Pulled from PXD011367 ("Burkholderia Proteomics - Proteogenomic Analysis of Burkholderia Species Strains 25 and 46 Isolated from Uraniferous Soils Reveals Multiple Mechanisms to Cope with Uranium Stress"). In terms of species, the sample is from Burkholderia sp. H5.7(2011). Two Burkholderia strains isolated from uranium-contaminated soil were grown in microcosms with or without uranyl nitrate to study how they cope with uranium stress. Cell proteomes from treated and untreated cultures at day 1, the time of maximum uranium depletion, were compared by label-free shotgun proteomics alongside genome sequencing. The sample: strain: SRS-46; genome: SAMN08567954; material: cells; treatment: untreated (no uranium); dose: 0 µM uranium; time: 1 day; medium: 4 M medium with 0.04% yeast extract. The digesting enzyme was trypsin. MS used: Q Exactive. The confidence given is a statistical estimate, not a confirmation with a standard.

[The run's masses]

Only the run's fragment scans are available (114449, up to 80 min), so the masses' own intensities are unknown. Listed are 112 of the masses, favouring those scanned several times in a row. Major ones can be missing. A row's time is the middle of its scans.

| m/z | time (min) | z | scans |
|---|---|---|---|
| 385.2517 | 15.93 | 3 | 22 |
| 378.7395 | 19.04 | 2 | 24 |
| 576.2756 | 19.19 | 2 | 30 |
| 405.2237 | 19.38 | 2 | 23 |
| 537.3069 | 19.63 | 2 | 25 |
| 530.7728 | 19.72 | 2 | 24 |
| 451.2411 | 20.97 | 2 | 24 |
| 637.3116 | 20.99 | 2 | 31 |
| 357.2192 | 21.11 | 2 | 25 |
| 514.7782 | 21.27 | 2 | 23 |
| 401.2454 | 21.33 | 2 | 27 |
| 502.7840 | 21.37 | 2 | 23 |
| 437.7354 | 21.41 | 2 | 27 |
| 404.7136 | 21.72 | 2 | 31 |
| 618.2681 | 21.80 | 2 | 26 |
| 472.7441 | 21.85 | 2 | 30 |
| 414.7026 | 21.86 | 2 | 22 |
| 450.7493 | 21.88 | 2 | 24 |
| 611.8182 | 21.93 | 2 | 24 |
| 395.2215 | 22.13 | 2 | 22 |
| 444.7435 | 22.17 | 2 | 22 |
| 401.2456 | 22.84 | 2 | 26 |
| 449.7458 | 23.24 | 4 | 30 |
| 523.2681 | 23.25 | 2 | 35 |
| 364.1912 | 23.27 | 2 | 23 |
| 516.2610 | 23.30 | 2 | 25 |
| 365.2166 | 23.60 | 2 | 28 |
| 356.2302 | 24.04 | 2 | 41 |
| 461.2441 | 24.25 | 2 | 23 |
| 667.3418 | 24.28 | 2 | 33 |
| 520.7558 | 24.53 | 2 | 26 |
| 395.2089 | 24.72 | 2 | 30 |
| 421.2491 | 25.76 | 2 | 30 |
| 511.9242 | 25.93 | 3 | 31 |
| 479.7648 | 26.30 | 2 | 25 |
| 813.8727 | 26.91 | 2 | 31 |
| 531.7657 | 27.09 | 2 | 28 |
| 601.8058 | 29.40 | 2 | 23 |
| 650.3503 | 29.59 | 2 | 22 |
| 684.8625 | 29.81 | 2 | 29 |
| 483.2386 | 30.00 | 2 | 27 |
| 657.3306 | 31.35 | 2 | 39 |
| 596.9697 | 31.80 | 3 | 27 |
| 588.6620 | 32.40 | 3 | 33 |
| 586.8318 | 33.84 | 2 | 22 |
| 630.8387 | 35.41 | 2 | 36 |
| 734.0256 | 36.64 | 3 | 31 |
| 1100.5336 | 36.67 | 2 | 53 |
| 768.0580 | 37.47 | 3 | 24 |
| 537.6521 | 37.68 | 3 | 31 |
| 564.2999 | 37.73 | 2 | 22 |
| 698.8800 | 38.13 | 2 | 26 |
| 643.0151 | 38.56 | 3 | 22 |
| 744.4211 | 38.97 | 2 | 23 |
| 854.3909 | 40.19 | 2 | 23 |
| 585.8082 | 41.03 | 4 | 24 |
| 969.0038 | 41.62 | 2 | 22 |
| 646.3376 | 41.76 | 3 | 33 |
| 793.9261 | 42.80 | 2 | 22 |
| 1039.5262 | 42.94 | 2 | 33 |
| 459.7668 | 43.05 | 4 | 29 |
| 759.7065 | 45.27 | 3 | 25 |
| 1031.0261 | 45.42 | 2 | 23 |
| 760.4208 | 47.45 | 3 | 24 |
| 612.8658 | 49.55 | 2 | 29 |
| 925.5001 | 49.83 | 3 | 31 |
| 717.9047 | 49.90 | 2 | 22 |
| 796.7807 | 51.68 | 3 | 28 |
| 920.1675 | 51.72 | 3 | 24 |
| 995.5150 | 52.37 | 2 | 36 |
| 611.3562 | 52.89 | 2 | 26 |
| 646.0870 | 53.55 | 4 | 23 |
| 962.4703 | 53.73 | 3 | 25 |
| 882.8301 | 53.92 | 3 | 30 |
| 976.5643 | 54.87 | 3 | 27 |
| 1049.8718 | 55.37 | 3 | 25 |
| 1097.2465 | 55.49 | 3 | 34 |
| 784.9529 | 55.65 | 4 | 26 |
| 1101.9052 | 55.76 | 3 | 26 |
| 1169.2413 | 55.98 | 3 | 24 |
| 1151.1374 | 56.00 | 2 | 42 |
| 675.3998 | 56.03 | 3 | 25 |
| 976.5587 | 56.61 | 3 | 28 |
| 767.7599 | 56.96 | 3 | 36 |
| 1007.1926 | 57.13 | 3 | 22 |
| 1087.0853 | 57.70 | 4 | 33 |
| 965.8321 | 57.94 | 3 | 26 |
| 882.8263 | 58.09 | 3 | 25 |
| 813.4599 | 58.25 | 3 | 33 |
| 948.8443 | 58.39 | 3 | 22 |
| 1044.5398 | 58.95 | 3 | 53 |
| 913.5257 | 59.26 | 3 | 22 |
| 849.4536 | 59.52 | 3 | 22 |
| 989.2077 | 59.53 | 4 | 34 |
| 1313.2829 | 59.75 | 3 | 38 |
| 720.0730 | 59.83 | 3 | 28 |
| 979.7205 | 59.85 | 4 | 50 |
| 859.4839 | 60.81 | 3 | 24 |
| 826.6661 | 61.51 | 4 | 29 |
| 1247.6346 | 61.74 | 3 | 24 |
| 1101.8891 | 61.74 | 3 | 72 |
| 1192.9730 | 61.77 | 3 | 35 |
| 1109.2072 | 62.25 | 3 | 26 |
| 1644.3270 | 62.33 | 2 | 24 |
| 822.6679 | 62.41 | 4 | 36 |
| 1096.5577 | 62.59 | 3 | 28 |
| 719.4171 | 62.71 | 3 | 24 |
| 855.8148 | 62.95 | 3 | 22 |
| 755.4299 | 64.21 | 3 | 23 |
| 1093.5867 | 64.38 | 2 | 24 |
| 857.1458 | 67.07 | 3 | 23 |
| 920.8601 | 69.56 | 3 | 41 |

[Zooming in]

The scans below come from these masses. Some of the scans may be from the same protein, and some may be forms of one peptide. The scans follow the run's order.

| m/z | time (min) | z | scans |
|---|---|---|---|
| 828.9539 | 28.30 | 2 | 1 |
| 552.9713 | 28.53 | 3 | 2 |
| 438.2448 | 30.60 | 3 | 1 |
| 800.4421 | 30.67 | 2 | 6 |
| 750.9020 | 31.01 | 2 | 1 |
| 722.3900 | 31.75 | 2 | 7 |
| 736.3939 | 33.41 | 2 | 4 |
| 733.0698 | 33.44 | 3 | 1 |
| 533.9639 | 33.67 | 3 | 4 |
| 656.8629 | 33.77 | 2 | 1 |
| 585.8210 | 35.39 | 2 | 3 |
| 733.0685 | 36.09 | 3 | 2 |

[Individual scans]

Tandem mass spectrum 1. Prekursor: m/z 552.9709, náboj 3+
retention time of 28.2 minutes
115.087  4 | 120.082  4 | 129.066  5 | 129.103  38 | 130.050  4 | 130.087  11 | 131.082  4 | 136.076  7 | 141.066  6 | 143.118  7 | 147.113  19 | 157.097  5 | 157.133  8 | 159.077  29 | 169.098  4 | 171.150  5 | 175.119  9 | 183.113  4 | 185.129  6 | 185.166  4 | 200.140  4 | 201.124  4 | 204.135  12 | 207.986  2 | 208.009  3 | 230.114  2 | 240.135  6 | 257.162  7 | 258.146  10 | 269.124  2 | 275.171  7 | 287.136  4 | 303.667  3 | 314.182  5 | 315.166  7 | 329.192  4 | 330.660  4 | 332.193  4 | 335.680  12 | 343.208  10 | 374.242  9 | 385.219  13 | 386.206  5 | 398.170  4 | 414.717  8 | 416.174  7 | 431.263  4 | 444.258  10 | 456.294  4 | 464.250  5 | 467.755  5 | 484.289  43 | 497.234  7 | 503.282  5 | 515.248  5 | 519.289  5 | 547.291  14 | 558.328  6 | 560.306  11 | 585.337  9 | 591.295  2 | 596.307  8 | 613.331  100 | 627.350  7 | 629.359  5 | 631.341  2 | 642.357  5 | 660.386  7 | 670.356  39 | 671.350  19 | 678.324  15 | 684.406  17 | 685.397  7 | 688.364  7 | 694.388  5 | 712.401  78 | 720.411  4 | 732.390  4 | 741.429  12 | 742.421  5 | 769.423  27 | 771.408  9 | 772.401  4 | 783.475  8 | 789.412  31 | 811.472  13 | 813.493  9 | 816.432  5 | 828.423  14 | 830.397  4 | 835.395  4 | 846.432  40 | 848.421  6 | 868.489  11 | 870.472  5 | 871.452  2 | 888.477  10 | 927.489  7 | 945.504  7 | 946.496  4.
Peptide matches:
- RVEVEVVGTQE(+57.02)VQK: leaning, 70%
Protein: OmpA-like domain-containing protein (WK53_21615, A0AAW3NJX5, Burkholderia ubonensis), if the peptide is right
Labelled peaks: 129.103 y1-18; 130.087 y1-17; 131.082 internal GT-28; 141.066 internal GT-18; 147.113 y1; 157.097 internal VG; 159.077 internal GT; 230.114 internal TQ; 257.162 y2-18; 258.146 y2-17; 269.124 internal GTQ-18; 275.171 y2; 287.136 internal GTQ; 335.680 y5-18^2; 374.242 y3; 385.219 b3; 386.206 y6-18^2; 414.717 y7-18^2; 456.294 a4; 464.250 y8-18^2; 484.289 b4; 515.248 internal TQE(+57.02)V; 547.291 p-17^3; 560.306 y4; 585.337 a5; 596.307 b5-17; 613.331 b5; 670.356 y5-18; 684.406 a6; 688.364 y5; 694.388 b6-18; 712.401 b6; 771.408 y6-18; 783.475 a7; 789.412 y6; 811.472 b7; 828.423 y7-18; 846.432 y7; 868.489 b8; 927.489 y8-18; 945.504 y8

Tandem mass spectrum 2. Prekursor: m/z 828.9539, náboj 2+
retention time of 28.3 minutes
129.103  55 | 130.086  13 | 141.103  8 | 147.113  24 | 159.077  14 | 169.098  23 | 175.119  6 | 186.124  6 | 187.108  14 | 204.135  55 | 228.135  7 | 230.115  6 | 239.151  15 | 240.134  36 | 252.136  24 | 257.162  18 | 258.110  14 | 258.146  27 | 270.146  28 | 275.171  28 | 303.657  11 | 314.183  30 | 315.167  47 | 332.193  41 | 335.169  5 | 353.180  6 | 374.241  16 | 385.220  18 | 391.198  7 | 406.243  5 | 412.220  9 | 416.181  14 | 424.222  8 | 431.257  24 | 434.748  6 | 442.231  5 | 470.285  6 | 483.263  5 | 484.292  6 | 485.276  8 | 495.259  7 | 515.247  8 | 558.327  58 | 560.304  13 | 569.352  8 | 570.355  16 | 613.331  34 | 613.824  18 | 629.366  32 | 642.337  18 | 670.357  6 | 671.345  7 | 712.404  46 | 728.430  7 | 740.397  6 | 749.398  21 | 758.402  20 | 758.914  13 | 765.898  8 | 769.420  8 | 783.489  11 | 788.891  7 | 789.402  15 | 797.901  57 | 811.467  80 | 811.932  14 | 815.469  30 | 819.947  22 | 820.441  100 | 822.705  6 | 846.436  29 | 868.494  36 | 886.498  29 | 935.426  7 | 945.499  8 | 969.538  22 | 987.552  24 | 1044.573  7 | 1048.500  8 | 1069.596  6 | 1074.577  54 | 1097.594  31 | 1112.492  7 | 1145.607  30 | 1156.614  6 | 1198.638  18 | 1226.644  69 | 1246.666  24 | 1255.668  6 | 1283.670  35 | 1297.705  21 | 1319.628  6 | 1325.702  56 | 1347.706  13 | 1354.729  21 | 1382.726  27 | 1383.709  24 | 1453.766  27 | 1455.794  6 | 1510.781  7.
Peptide matches:
- RVEVEVVGTQEVQK(+57.02): tentative, 55%
- RVEVEVVGTQE(+57.02)VQK: doubtful, 15%
Positional isomers that this scan does not fully resolve.
Protein: OmpA-like domain-containing protein (WK53_21615, A0AAW3NJX5, Burkholderia ubonensis), if the peptide is right
Labelled peaks for the leading candidate: 159.077 internal GT; 186.124 y1-18; 187.108 y1-17; 204.135 y1; 228.135 internal VQ; 230.115 internal TQ; 239.151 b2-17; 240.134 internal VGT-18; 258.110 internal QE; 258.146 internal VGT; 314.183 y2-18; 315.167 y2-17; 332.193 y2; 385.220 b3; 406.243 b7^2; 416.181 internal GTQE; 431.257 y3; 434.748 b8^2; 484.292 b4; 485.276 b9^2; 560.304 y4; 613.331 b5; 613.824 b11^2; 670.357 y5-18; 671.345 y5-17; 712.404 b6; 789.402 y6; 811.467 b7; 819.947 p-18^2; 820.441 p-17^2; 846.436 y7; 868.494 b8; 945.499 y8; 969.538 b9; 1044.573 y9; 1069.596 a10; 1097.594 b10; 1198.638 a11; 1226.644 b11; 1255.668 y11-17; 1297.705 a12; 1325.702 b12; 1383.709 y12-18; 1453.766 b13

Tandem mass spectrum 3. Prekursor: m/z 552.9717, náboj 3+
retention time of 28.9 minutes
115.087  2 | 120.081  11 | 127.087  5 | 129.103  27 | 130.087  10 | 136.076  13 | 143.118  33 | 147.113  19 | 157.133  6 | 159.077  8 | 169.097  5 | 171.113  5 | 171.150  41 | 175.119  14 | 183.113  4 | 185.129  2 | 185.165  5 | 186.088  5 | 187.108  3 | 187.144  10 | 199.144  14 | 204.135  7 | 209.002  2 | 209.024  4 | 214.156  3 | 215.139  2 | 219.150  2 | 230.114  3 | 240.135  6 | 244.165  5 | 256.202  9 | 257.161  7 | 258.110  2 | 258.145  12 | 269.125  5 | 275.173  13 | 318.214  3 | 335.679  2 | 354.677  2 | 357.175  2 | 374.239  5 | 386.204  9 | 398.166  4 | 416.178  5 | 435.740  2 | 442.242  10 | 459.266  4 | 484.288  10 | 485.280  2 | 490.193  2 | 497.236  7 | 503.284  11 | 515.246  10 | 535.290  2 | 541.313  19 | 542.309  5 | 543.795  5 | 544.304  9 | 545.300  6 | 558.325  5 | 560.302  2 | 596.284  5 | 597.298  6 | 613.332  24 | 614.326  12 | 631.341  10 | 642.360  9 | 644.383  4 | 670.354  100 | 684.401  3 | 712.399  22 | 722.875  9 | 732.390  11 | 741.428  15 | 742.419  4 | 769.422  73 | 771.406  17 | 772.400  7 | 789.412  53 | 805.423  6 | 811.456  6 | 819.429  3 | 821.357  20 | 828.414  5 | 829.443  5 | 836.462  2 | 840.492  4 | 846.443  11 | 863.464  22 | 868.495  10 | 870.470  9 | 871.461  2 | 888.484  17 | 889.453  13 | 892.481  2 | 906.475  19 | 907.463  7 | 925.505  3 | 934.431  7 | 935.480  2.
Peptide matches:
- RVE(+57.02)VEVVGTQEVQK: tentative, 40%
- (+57.02)-RVEVEVVGTQEVQK: doubtful, 30%
Positional isomers that this scan does not fully resolve.
Protein: OmpA-like domain-containing protein (WK53_21615, A0AAW3NJX5, Burkholderia ubonensis), if the peptide is right
Labelled peaks for the leading candidate: 129.103 y1-18; 130.087 y1-17; 147.113 y1; 159.077 internal GT; 171.150 internal VV-28; 199.144 internal VV; 230.114 internal TQ; 257.161 y2-18; 258.110 internal QE; 258.145 y2-17; 275.173 y2; 335.679 b5^2; 357.175 internal QEV; 374.239 y3; 386.204 y7-18^2; 416.178 internal GTQE; 435.740 y8-18^2; 442.242 b3; 503.284 y4; 541.313 b4; 613.332 y5-18; 631.341 y5; 642.360 a5; 670.354 b5; 732.390 y6; 741.428 a6; 769.422 b6; 771.406 y7-18; 789.412 y7; 840.492 a7; 868.495 b7; 870.470 y8-18; 871.461 y8-17; 888.484 y8; 925.505 b8

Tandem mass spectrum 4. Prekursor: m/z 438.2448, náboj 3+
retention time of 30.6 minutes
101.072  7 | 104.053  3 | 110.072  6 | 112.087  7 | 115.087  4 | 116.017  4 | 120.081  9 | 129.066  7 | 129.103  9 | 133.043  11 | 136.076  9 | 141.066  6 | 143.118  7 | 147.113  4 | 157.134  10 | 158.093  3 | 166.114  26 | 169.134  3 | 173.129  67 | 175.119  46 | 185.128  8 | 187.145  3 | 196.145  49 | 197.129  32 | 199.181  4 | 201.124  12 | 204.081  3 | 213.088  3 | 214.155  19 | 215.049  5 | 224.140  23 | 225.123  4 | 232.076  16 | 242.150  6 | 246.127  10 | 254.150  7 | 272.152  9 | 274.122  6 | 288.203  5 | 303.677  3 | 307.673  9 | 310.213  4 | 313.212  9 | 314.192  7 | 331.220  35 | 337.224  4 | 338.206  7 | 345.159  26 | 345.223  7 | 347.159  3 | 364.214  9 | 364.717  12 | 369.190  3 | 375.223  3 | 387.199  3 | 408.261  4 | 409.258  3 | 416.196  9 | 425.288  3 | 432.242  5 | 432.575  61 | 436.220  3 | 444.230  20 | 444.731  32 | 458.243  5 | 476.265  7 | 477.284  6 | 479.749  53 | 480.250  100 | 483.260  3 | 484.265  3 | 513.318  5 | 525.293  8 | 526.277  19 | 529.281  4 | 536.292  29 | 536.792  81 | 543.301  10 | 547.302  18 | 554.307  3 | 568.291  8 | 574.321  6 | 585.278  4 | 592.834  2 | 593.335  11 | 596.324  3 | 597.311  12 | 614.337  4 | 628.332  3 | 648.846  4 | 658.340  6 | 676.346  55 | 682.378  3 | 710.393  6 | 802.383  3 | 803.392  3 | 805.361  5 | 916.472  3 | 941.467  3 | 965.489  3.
Peptide matches:
- QLIAC(+57.02)LAPDRR: confident, 99%
Protein: OmpA-like domain-containing protein (WK53_21615, A0AAW3NJX5, Burkholderia ubonensis)
Labelled peaks: 101.072 a1; 112.087 imm R-17; 133.043 imm C(cam); 158.093 y1-17; 166.114 y2^2; 175.119 y1; 214.155 a2; 224.140 b2-18; 225.123 b2-17; 242.150 b2; 272.152 y4^2; 307.673 y5^2; 313.212 y2-18; 314.192 y2-17; 331.220 y2; 337.224 b3-18; 338.206 b3-17; 345.159 internal IAC(+57.02); 364.214 y6^2; 369.190 internal PDR; 408.261 b4-18; 416.196 internal AC(+57.02)LA; 432.242 p-18^3; 444.230 y7^2; 458.243 internal LIAC(+57.02); 479.749 y8^2; 525.293 y4-18; 526.277 y4-17; 536.292 y9^2; 543.301 y4; 568.291 b5-18; 592.834 y10^2; 596.324 y5-18; 597.311 y5-17; 614.337 y5; 710.393 y6-17; 941.467 y8-17

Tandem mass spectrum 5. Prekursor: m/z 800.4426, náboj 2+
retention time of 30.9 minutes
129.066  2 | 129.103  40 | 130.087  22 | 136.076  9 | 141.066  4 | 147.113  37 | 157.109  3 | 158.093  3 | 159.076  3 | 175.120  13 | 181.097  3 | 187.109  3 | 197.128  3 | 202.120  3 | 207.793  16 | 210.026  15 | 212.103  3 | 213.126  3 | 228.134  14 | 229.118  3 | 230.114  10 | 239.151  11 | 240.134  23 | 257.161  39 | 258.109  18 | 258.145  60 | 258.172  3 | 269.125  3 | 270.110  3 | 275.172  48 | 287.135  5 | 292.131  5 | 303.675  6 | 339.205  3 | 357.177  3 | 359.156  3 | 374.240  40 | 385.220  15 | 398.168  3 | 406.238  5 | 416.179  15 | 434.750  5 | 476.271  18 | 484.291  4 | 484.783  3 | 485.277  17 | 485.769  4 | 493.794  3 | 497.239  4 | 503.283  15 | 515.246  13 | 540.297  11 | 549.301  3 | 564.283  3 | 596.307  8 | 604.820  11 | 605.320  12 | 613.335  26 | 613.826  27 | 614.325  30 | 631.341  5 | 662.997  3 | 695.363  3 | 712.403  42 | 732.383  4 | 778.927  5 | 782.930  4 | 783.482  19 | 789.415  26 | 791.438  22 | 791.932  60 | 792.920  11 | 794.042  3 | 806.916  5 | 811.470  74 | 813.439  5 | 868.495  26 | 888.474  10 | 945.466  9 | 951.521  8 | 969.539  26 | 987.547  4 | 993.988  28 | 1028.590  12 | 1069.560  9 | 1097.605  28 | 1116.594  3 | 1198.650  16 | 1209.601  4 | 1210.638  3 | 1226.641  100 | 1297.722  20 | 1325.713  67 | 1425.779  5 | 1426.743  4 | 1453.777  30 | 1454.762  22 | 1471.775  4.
Peptide matches:
- RVEVEVVGTQEVQK: confident, 99%
Protein: OmpA-like domain-containing protein (WK53_21615, A0AAW3NJX5, Burkholderia ubonensis)
Labelled peaks: 129.103 y1-18; 130.087 y1-17; 141.066 internal GT-18; 147.113 y1; 159.076 internal GT; 202.120 internal TQ-28; 212.103 internal TQ-18; 228.134 internal VQ; 229.118 internal VE; 230.114 internal TQ; 239.151 b2-17; 257.161 y2-18; 258.109 internal QE; 258.145 y2-17; 269.125 internal GTQ-18; 275.172 y2; 287.135 internal GTQ; 357.177 internal QEV; 359.156 internal TQE; 374.240 y3; 385.220 b3; 406.238 b7^2; 416.179 internal GTQE; 434.750 b8^2; 476.271 b9-18^2; 484.291 b4; 485.277 b9^2; 485.769 y9-17^2; 503.283 y4; 540.297 b10-18^2; 549.301 b10^2; 596.307 b5-17; 604.820 b11-18^2; 605.320 b11-17^2; 613.335 b5; 613.826 b11^2; 614.325 y5-17; 631.341 y5; 695.363 b6-17; 712.403 b6; 732.383 y6; 789.415 y7; 791.438 p-18^2; 791.932 p-17^2; 811.470 b7; 868.495 b8; 888.474 y8; 951.521 b9-18; 969.539 b9; 987.547 y9; 1097.605 b10; 1116.594 y10; 1198.650 y11-17; 1209.601 b11-17; 1226.641 b11; 1297.722 a12; 1325.713 b12; 1425.779 y13-18; 1426.743 y13-17; 1453.777 b13

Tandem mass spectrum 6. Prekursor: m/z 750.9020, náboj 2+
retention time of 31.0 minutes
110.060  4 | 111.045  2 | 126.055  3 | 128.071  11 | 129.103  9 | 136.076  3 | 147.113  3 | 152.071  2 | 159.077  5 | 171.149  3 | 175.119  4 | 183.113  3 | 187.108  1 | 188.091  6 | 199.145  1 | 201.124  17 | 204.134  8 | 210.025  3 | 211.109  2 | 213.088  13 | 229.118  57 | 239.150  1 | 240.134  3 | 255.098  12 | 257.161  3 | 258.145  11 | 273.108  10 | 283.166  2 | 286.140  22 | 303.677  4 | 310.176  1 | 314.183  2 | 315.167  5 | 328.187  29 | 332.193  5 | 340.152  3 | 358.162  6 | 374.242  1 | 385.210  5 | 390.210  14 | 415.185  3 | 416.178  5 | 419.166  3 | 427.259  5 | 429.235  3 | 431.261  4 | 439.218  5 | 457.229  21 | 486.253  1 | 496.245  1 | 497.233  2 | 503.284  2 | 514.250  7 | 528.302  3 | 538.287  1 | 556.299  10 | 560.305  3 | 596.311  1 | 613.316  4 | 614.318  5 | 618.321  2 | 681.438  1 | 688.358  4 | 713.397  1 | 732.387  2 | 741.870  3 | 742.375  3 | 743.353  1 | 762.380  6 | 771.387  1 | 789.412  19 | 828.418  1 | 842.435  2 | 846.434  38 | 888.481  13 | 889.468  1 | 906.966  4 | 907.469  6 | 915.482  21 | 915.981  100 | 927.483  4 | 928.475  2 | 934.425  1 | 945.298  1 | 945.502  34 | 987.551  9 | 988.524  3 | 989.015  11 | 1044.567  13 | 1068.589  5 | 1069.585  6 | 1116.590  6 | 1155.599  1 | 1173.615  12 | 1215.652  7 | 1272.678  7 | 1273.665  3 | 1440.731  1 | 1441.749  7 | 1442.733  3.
Peptide matches:
- VEVEVVGTQEVQK(+57.02): tentative, 55%
Protein: OmpA-like domain-containing protein (WK53_21615, A0AAW3NJX5, Burkholderia ubonensis), if the peptide is right
Labelled peaks: 159.077 internal GT; 171.149 internal VV-28; 187.108 y1-17; 199.145 internal VV; 201.124 a2; 204.134 y1; 211.109 b2-18; 229.118 b2; 240.134 internal VGT-18; 258.145 internal VGT; 310.176 b3-18; 314.183 y2-18; 315.167 y2-17; 328.187 b3; 332.193 y2; 340.152 internal EVE-18; 358.162 internal EVE; 385.210 internal EVVG; 416.178 internal GTQE; 427.259 internal VEVV; 429.235 a4; 431.261 y3; 439.218 b4-18; 457.229 b4; 528.302 a5; 538.287 b5-18; 556.299 b5; 560.305 y4; 688.358 y5; 789.412 y6; 828.418 y7-18; 846.434 y7; 927.483 y8-18; 928.475 y8-17; 945.502 y8; 1044.567 y9; 1155.599 y10-18; 1173.615 y10; 1272.678 y11

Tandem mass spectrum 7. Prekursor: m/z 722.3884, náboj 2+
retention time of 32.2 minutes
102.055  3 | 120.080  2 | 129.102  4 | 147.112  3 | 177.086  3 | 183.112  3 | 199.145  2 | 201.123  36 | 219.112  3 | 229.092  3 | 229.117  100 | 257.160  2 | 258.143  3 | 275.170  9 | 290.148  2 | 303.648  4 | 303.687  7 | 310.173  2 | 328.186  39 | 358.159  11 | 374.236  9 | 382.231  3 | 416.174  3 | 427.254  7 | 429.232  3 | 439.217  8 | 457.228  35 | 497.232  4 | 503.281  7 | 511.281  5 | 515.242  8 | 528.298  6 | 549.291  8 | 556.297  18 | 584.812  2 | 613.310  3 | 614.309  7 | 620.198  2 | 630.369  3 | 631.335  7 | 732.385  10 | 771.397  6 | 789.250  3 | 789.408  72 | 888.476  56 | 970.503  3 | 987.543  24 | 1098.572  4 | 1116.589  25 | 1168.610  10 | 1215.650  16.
Compared with scan 5, this peptide measures about 156.11 Da lighter. The peaks in common include that scan's y3, y4, y5, y6, y7, y8, y9 and y10. Moved by the same mass: scan 5's b3 to 229.117 (b2 here), b4 to 328.186 (b3 here), b5 to 457.228 (b4 here), b6 to 556.297 (b5 here).
Peptide matches:
- VEVEVVGTQEVQK: confident, 99%
Protein: OmpA-like domain-containing protein (WK53_21615, A0AAW3NJX5, Burkholderia ubonensis)
Labelled peaks: 102.055 imm E; 129.102 y1-18; 147.112 y1; 199.145 internal VV; 201.123 a2; 229.117 b2; 257.160 y2-18; 258.143 y2-17; 275.170 y2; 310.173 b3-18; 328.186 b3; 358.159 internal EVE; 374.236 y3; 416.174 internal GTQE; 427.254 internal VEVV; 429.232 a4; 439.217 b4-18; 457.228 b4; 503.281 y4; 528.298 a5; 556.297 b5; 614.309 y5-17; 631.335 y5; 732.385 y6; 771.397 y7-18; 789.408 y7; 888.476 y8; 987.543 y9; 1098.572 y10-18; 1116.589 y10; 1215.650 y11

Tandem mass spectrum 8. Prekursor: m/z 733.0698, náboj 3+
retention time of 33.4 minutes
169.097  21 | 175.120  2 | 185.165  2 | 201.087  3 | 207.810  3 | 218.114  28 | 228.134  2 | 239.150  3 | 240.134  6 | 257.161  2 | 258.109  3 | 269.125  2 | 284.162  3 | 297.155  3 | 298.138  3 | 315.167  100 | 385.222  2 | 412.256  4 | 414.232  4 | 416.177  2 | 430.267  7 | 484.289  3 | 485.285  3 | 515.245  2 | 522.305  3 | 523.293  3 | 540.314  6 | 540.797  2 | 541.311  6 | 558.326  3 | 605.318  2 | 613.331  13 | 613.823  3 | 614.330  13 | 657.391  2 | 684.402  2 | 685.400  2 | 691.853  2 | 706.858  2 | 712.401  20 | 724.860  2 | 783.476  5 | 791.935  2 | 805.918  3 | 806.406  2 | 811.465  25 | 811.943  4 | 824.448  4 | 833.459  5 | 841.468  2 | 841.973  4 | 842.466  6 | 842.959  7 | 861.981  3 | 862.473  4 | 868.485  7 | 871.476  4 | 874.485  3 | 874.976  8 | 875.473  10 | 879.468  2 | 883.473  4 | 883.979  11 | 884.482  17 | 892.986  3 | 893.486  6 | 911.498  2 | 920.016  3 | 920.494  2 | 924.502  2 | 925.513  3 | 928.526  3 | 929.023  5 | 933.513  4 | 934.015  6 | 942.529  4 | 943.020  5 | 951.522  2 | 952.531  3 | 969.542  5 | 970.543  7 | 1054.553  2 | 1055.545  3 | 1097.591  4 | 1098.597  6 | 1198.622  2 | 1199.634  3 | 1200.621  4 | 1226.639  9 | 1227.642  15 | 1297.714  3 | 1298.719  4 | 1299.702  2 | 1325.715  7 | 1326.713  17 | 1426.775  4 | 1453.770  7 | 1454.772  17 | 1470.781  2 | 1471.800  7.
Compared with scan 5, the neutral mass is about 597.32 Da heavier. The peaks in common include that scan's b7, b8, b9, b10, b11, b11^2, b12 and b13.
Peptide matches:
- RVEVEVVGTQEVQKTTVPAQ: confident, 99%
Protein: OmpA-like domain-containing protein (WK53_21615, A0AAW3NJX5, Burkholderia ubonensis)
Labelled peaks: 169.097 internal PA; 201.087 y2-17; 218.114 y2; 228.134 internal VQ; 239.150 b2-17; 257.161 internal QK; 258.109 internal QE; 297.155 y3-18; 298.138 y3-17; 315.167 y3; 385.222 b3; 414.232 y4; 416.177 internal GTQE; 430.267 internal KTTV; 484.289 b4; 540.797 b10-17^2; 605.318 b11-17^2; 613.331 b5; 613.823 b11^2; 684.402 a6; 712.401 b6; 783.476 a7; 811.465 b7; 833.459 b15-17^2; 841.973 b15^2; 868.485 b8; 883.473 b16-18^2; 883.979 b16-17^2; 884.482 b16-17^2+i; 933.513 b17-17^2; 934.015 b17-17^2+i; 951.522 b9-18; 969.542 b9; 1097.591 b10; 1226.639 b11; 1297.714 a12; 1325.715 b12; 1453.770 b13

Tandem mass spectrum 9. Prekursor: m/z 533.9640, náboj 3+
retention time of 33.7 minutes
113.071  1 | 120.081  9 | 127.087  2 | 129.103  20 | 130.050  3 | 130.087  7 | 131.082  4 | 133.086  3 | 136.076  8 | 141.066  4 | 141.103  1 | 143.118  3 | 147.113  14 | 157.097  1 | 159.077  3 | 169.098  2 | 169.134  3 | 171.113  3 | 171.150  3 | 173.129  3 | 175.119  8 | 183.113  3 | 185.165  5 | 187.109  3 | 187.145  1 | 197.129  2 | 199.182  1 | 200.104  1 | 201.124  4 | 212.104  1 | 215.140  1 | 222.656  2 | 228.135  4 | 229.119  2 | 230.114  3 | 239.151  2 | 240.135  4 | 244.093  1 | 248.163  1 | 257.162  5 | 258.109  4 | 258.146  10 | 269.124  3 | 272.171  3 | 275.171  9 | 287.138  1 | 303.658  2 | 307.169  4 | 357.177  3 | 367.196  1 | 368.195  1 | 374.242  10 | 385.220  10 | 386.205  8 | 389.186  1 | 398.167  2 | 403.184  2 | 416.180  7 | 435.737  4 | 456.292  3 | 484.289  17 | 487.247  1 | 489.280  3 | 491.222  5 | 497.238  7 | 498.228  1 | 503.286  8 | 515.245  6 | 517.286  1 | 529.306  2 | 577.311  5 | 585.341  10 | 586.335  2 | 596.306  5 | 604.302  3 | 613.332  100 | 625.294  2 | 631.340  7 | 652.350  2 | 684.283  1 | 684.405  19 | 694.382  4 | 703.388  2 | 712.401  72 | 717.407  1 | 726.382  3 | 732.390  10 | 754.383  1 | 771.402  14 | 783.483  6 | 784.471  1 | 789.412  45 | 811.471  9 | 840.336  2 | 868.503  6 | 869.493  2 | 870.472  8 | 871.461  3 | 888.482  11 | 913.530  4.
The same neutral mass as scan 5, at another charge, but 3 min later. Shared peaks include scan 5's y1, y2, y3, y4, y5, y6, y7 and y8.
Peptide matches:
- RVEVEVVGTQEVQK: confident, 99%
Protein: OmpA-like domain-containing protein (WK53_21615, A0AAW3NJX5, Burkholderia ubonensis)
Labelled peaks: 129.103 y1-18; 130.087 y1-17; 131.082 internal GT-28; 141.066 internal GT-18; 147.113 y1; 157.097 internal VG; 159.077 internal GT; 201.124 internal VE-28; 212.104 internal TQ-18; 228.135 internal VQ; 229.119 internal VE; 230.114 internal TQ; 239.151 b2-17; 257.162 y2-18; 258.109 internal QE; 258.146 y2-17; 269.124 internal GTQ-18; 275.171 y2; 287.138 internal GTQ; 307.169 b5^2; 357.177 internal QEV; 368.195 b3-17; 374.242 y3; 385.220 b3; 386.205 y7-18^2; 416.180 internal GTQE; 435.737 y8-18^2; 456.292 a4; 484.289 b4; 503.286 y4; 585.341 a5; 596.306 b5-17; 613.332 b5; 631.340 y5; 684.405 a6; 694.382 b6-18; 712.401 b6; 732.390 y6; 771.402 y7-18; 789.412 y7; 811.471 b7; 870.472 y8-18; 871.461 y8-17; 888.482 y8

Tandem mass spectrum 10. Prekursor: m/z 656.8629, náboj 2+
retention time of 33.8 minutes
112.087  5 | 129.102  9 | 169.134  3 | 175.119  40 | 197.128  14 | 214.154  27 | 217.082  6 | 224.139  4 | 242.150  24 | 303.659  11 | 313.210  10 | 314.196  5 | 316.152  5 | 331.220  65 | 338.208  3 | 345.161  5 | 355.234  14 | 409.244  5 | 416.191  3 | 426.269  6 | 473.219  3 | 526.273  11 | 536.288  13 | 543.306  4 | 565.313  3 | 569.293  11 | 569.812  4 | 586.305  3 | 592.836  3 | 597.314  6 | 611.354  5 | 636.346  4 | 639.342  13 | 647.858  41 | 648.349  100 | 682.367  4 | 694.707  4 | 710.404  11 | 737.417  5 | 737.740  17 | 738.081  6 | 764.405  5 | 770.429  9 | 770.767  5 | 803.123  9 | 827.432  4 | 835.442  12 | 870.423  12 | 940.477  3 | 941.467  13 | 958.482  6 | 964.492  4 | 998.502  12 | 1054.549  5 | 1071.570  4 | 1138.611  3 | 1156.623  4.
The same neutral mass as scan 4, in a different charge state, but 3 min later. The peaks in common include scan 4's b2, y1, y2, y4, y9^2 and y10^2.
Peptide matches:
- QLIAC(+57.02)LAPDRR: confident, 99%
Protein: OmpA-like domain-containing protein (WK53_21615, A0AAW3NJX5, Burkholderia ubonensis)
Labelled peaks: 112.087 imm R-17; 175.119 y1; 214.154 a2; 224.139 b2-18; 242.150 b2; 313.210 y2-18; 314.196 y2-17; 331.220 y2; 338.208 b3-17; 345.161 internal IAC(+57.02); 355.234 b3; 409.244 b4-17; 426.269 b4; 526.273 y4-17; 536.288 y9^2; 543.306 y4; 569.812 b10^2; 586.305 b5; 592.836 y10^2; 597.314 y5-17; 647.858 p-18^2; 648.349 p-17^2; 682.367 b6-17; 710.404 y6-17; 770.429 b7; 870.423 y7-17; 940.477 y8-18; 941.467 y8-17; 958.482 y8; 964.492 b9-18; 1054.549 y9-17; 1071.570 y9; 1138.611 b10

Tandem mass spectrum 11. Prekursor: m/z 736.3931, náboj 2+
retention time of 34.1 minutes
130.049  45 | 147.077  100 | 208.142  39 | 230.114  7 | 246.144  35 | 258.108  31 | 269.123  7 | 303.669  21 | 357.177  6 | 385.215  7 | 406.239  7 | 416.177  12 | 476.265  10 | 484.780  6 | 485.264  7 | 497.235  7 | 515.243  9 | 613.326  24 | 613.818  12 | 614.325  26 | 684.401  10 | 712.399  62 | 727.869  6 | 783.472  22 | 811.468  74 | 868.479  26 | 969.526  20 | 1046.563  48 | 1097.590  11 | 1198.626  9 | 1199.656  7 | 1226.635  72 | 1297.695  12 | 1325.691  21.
Against scan 9, the neutral mass is about 128.10 Da lighter. Recurring here: that scan's b3, b5, b6 and b7. Moved by the same mass: scan 9's y2 to 147.077 (y1 here), y3 to 246.144 (y2 here).
Peptide matches:
- RVEVEVVGTQEVQ: confident, 99%
Protein: OmpA-like domain-containing protein (WK53_21615, A0AAW3NJX5, Burkholderia ubonensis)
Labelled peaks: 130.049 y1-17; 147.077 y1; 230.114 internal TQ; 246.144 y2; 258.108 internal QE; 357.177 y3-18; 385.215 b3; 406.239 b7^2; 416.177 internal GTQE; 476.265 b9-18^2; 485.264 b9^2; 613.326 b5; 613.818 b11^2; 684.401 a6; 712.399 b6; 727.869 p-17^2; 783.472 a7; 811.468 b7; 868.479 b8; 969.526 b9; 1097.590 b10; 1226.635 b11; 1325.691 b12

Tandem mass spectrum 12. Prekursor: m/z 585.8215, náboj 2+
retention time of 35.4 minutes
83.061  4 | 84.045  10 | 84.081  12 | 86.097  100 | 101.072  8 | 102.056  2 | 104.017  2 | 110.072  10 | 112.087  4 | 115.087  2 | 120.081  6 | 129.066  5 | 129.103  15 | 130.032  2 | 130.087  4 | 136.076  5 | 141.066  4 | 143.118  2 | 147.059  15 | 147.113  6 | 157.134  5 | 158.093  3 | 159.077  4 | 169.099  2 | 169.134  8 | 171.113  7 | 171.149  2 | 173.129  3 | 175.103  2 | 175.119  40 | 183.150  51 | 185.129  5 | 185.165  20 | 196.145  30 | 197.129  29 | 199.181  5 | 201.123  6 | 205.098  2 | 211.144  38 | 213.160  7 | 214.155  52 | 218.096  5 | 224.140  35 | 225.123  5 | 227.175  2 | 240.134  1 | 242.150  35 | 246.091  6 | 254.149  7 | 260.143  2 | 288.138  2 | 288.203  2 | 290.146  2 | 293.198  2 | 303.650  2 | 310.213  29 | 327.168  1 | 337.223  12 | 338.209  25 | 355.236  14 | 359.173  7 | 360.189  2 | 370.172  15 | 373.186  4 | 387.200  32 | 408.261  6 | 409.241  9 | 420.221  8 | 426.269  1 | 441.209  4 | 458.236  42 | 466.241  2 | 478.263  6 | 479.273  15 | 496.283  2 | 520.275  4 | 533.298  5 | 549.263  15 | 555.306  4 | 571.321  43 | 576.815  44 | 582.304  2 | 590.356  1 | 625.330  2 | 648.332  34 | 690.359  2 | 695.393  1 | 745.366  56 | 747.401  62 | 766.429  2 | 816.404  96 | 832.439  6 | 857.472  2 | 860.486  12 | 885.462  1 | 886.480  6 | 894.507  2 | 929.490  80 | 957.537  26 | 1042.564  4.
Compared with scan 10, this peptide measures about 142.08 Da lighter. Shared peaks include that scan's b2, b3, b4 and y1. Shifted by that mass: that scan's y8 to 816.404 (y7 here), y9 to 929.490 (y8 here).
Peptide matches:
- QLIAC(+71.04)LAPDR: fairly confident, 90%
Protein: OmpA-like domain-containing protein (WK53_21615, A0AAW3NJX5, Burkholderia ubonensis)
Labelled peaks: 84.045 imm Q-17; 86.097 imm L/I; 101.072 a1; 112.087 imm R-17; 157.134 internal IA-28; 158.093 y1-17; 169.099 internal AP; 175.119 y1; 185.129 internal IA; 199.181 internal LI-28; 214.155 a2; 218.096 internal AC(+71.04)-28; 224.140 b2-18; 225.123 b2-17; 227.175 internal LI; 242.150 b2; 246.091 internal AC(+71.04); 260.143 internal C(+71.04)L-28; 288.138 internal C(+71.04)L; 290.146 y2; 337.223 b3-18; 338.209 b3-17; 355.236 b3; 359.173 internal IAC(+71.04); 370.172 y3-17; 373.186 y6^2; 387.200 y3; 408.261 b4-18; 409.241 b4-17; 426.269 b4; 441.209 y4-17; 458.236 y4; 571.321 y5; 576.815 p-18^2; 582.304 b5-18; 695.393 b6-18; 745.366 y6; 766.429 b7-18; 816.404 y7; 929.490 y8; 1042.564 y9

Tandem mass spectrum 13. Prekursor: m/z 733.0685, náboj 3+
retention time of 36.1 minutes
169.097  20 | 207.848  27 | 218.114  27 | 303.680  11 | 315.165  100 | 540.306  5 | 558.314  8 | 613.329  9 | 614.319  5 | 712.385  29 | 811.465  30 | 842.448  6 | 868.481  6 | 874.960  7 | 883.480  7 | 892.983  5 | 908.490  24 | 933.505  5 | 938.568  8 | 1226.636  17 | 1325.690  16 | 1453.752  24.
Same precursor as scan 8, but 3 min later. Shared peaks include that scan's b6, b7, b8, b11, b12, b13, y2 and y3.
Peptide matches:
- RVEVEVVGTQEVQKTTVPAQ: fairly confident, 90%
Protein: OmpA-like domain-containing protein (WK53_21615, A0AAW3NJX5, Burkholderia ubonensis)
Labelled peaks: 169.097 internal PA; 218.114 y2; 315.165 y3; 540.306 b10-18^2; 613.329 b5; 712.385 b6; 811.465 b7; 868.481 b8; 883.480 b16-18^2; 933.505 b17-17^2; 1226.636 b11; 1325.690 b12; 1453.752 b13

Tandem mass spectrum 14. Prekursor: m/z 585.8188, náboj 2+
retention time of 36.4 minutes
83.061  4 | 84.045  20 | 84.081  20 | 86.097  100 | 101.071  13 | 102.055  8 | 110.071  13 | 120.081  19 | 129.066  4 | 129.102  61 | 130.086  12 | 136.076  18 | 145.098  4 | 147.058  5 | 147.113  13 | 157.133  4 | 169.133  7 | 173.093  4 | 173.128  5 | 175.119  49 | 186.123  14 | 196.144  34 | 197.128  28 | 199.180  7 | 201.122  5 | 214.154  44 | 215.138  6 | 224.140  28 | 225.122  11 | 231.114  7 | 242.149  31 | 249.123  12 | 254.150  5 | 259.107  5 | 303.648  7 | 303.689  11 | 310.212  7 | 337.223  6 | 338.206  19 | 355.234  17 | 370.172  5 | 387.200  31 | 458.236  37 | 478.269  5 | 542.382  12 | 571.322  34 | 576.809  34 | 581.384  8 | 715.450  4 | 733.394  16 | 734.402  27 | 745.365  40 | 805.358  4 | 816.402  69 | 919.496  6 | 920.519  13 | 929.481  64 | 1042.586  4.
Same precursor as scan 12. Recurring here: that scan's b3, y1, y3, y4, y5, y6, y7 and y8.
Peptide matches:
- QLIAC(+71.04)LAPDR: fairly confident, 90%
Protein: OmpA-like domain-containing protein (WK53_21615, A0AAW3NJX5, Burkholderia ubonensis)
Labelled peaks: 84.045 imm Q-17; 86.097 imm L/I; 101.071 a1; 175.119 y1; 214.154 a2; 224.140 b2-18; 225.122 b2-17; 242.149 b2; 337.223 b3-18; 338.206 b3-17; 355.234 b3; 370.172 y3-17; 387.200 y3; 458.236 y4; 571.322 y5; 576.809 p-18^2; 745.365 y6; 816.402 y7; 929.481 y8

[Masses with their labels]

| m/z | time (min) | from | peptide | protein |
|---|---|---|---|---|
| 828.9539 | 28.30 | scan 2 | RVEVEVVGTQEVQK(+57.02) (uncertain) | OmpA-like domain-containing protein (A0AAW3NJX5), if the peptide is right |
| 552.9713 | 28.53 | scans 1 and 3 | RVEVEVVGTQE(+57.02)VQK (uncertain) | OmpA-like domain-containing protein (A0AAW3NJX5), if the peptide is right |
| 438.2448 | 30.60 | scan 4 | QLIAC(+57.02)LAPDRR | OmpA-like domain-containing protein (A0AAW3NJX5) |
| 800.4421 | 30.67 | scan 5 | RVEVEVVGTQEVQK | OmpA-like domain-containing protein (A0AAW3NJX5) |
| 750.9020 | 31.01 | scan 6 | VEVEVVGTQEVQK(+57.02) (uncertain) | OmpA-like domain-containing protein (A0AAW3NJX5), if the peptide is right |
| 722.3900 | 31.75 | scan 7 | VEVEVVGTQEVQK | OmpA-like domain-containing protein (A0AAW3NJX5) |
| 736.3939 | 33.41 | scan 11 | RVEVEVVGTQEVQ | OmpA-like domain-containing protein (A0AAW3NJX5) |
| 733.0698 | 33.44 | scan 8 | RVEVEVVGTQEVQKTTVPAQ | OmpA-like domain-containing protein (A0AAW3NJX5) |
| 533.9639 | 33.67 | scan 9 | RVEVEVVGTQEVQK | OmpA-like domain-containing protein (A0AAW3NJX5) |
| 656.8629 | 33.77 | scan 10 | QLIAC(+57.02)LAPDRR | OmpA-like domain-containing protein (A0AAW3NJX5) |
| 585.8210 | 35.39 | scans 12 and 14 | QLIAC(+71.04)LAPDR | OmpA-like domain-containing protein (A0AAW3NJX5) |
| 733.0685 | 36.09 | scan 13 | RVEVEVVGTQEVQKTTVPAQ | OmpA-like domain-containing protein (A0AAW3NJX5) |

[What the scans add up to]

- Scans 4, 5, 7, 8, 9, 10, 11, 12, 13 and 14: 6 peptides of OmpA-like domain-containing protein (WK53_21615, A0AAW3NJX5, Burkholderia ubonensis). These scans cover residues 194-223 of its 223 residues. Scans 1, 2, 3 and 6 may belong here too.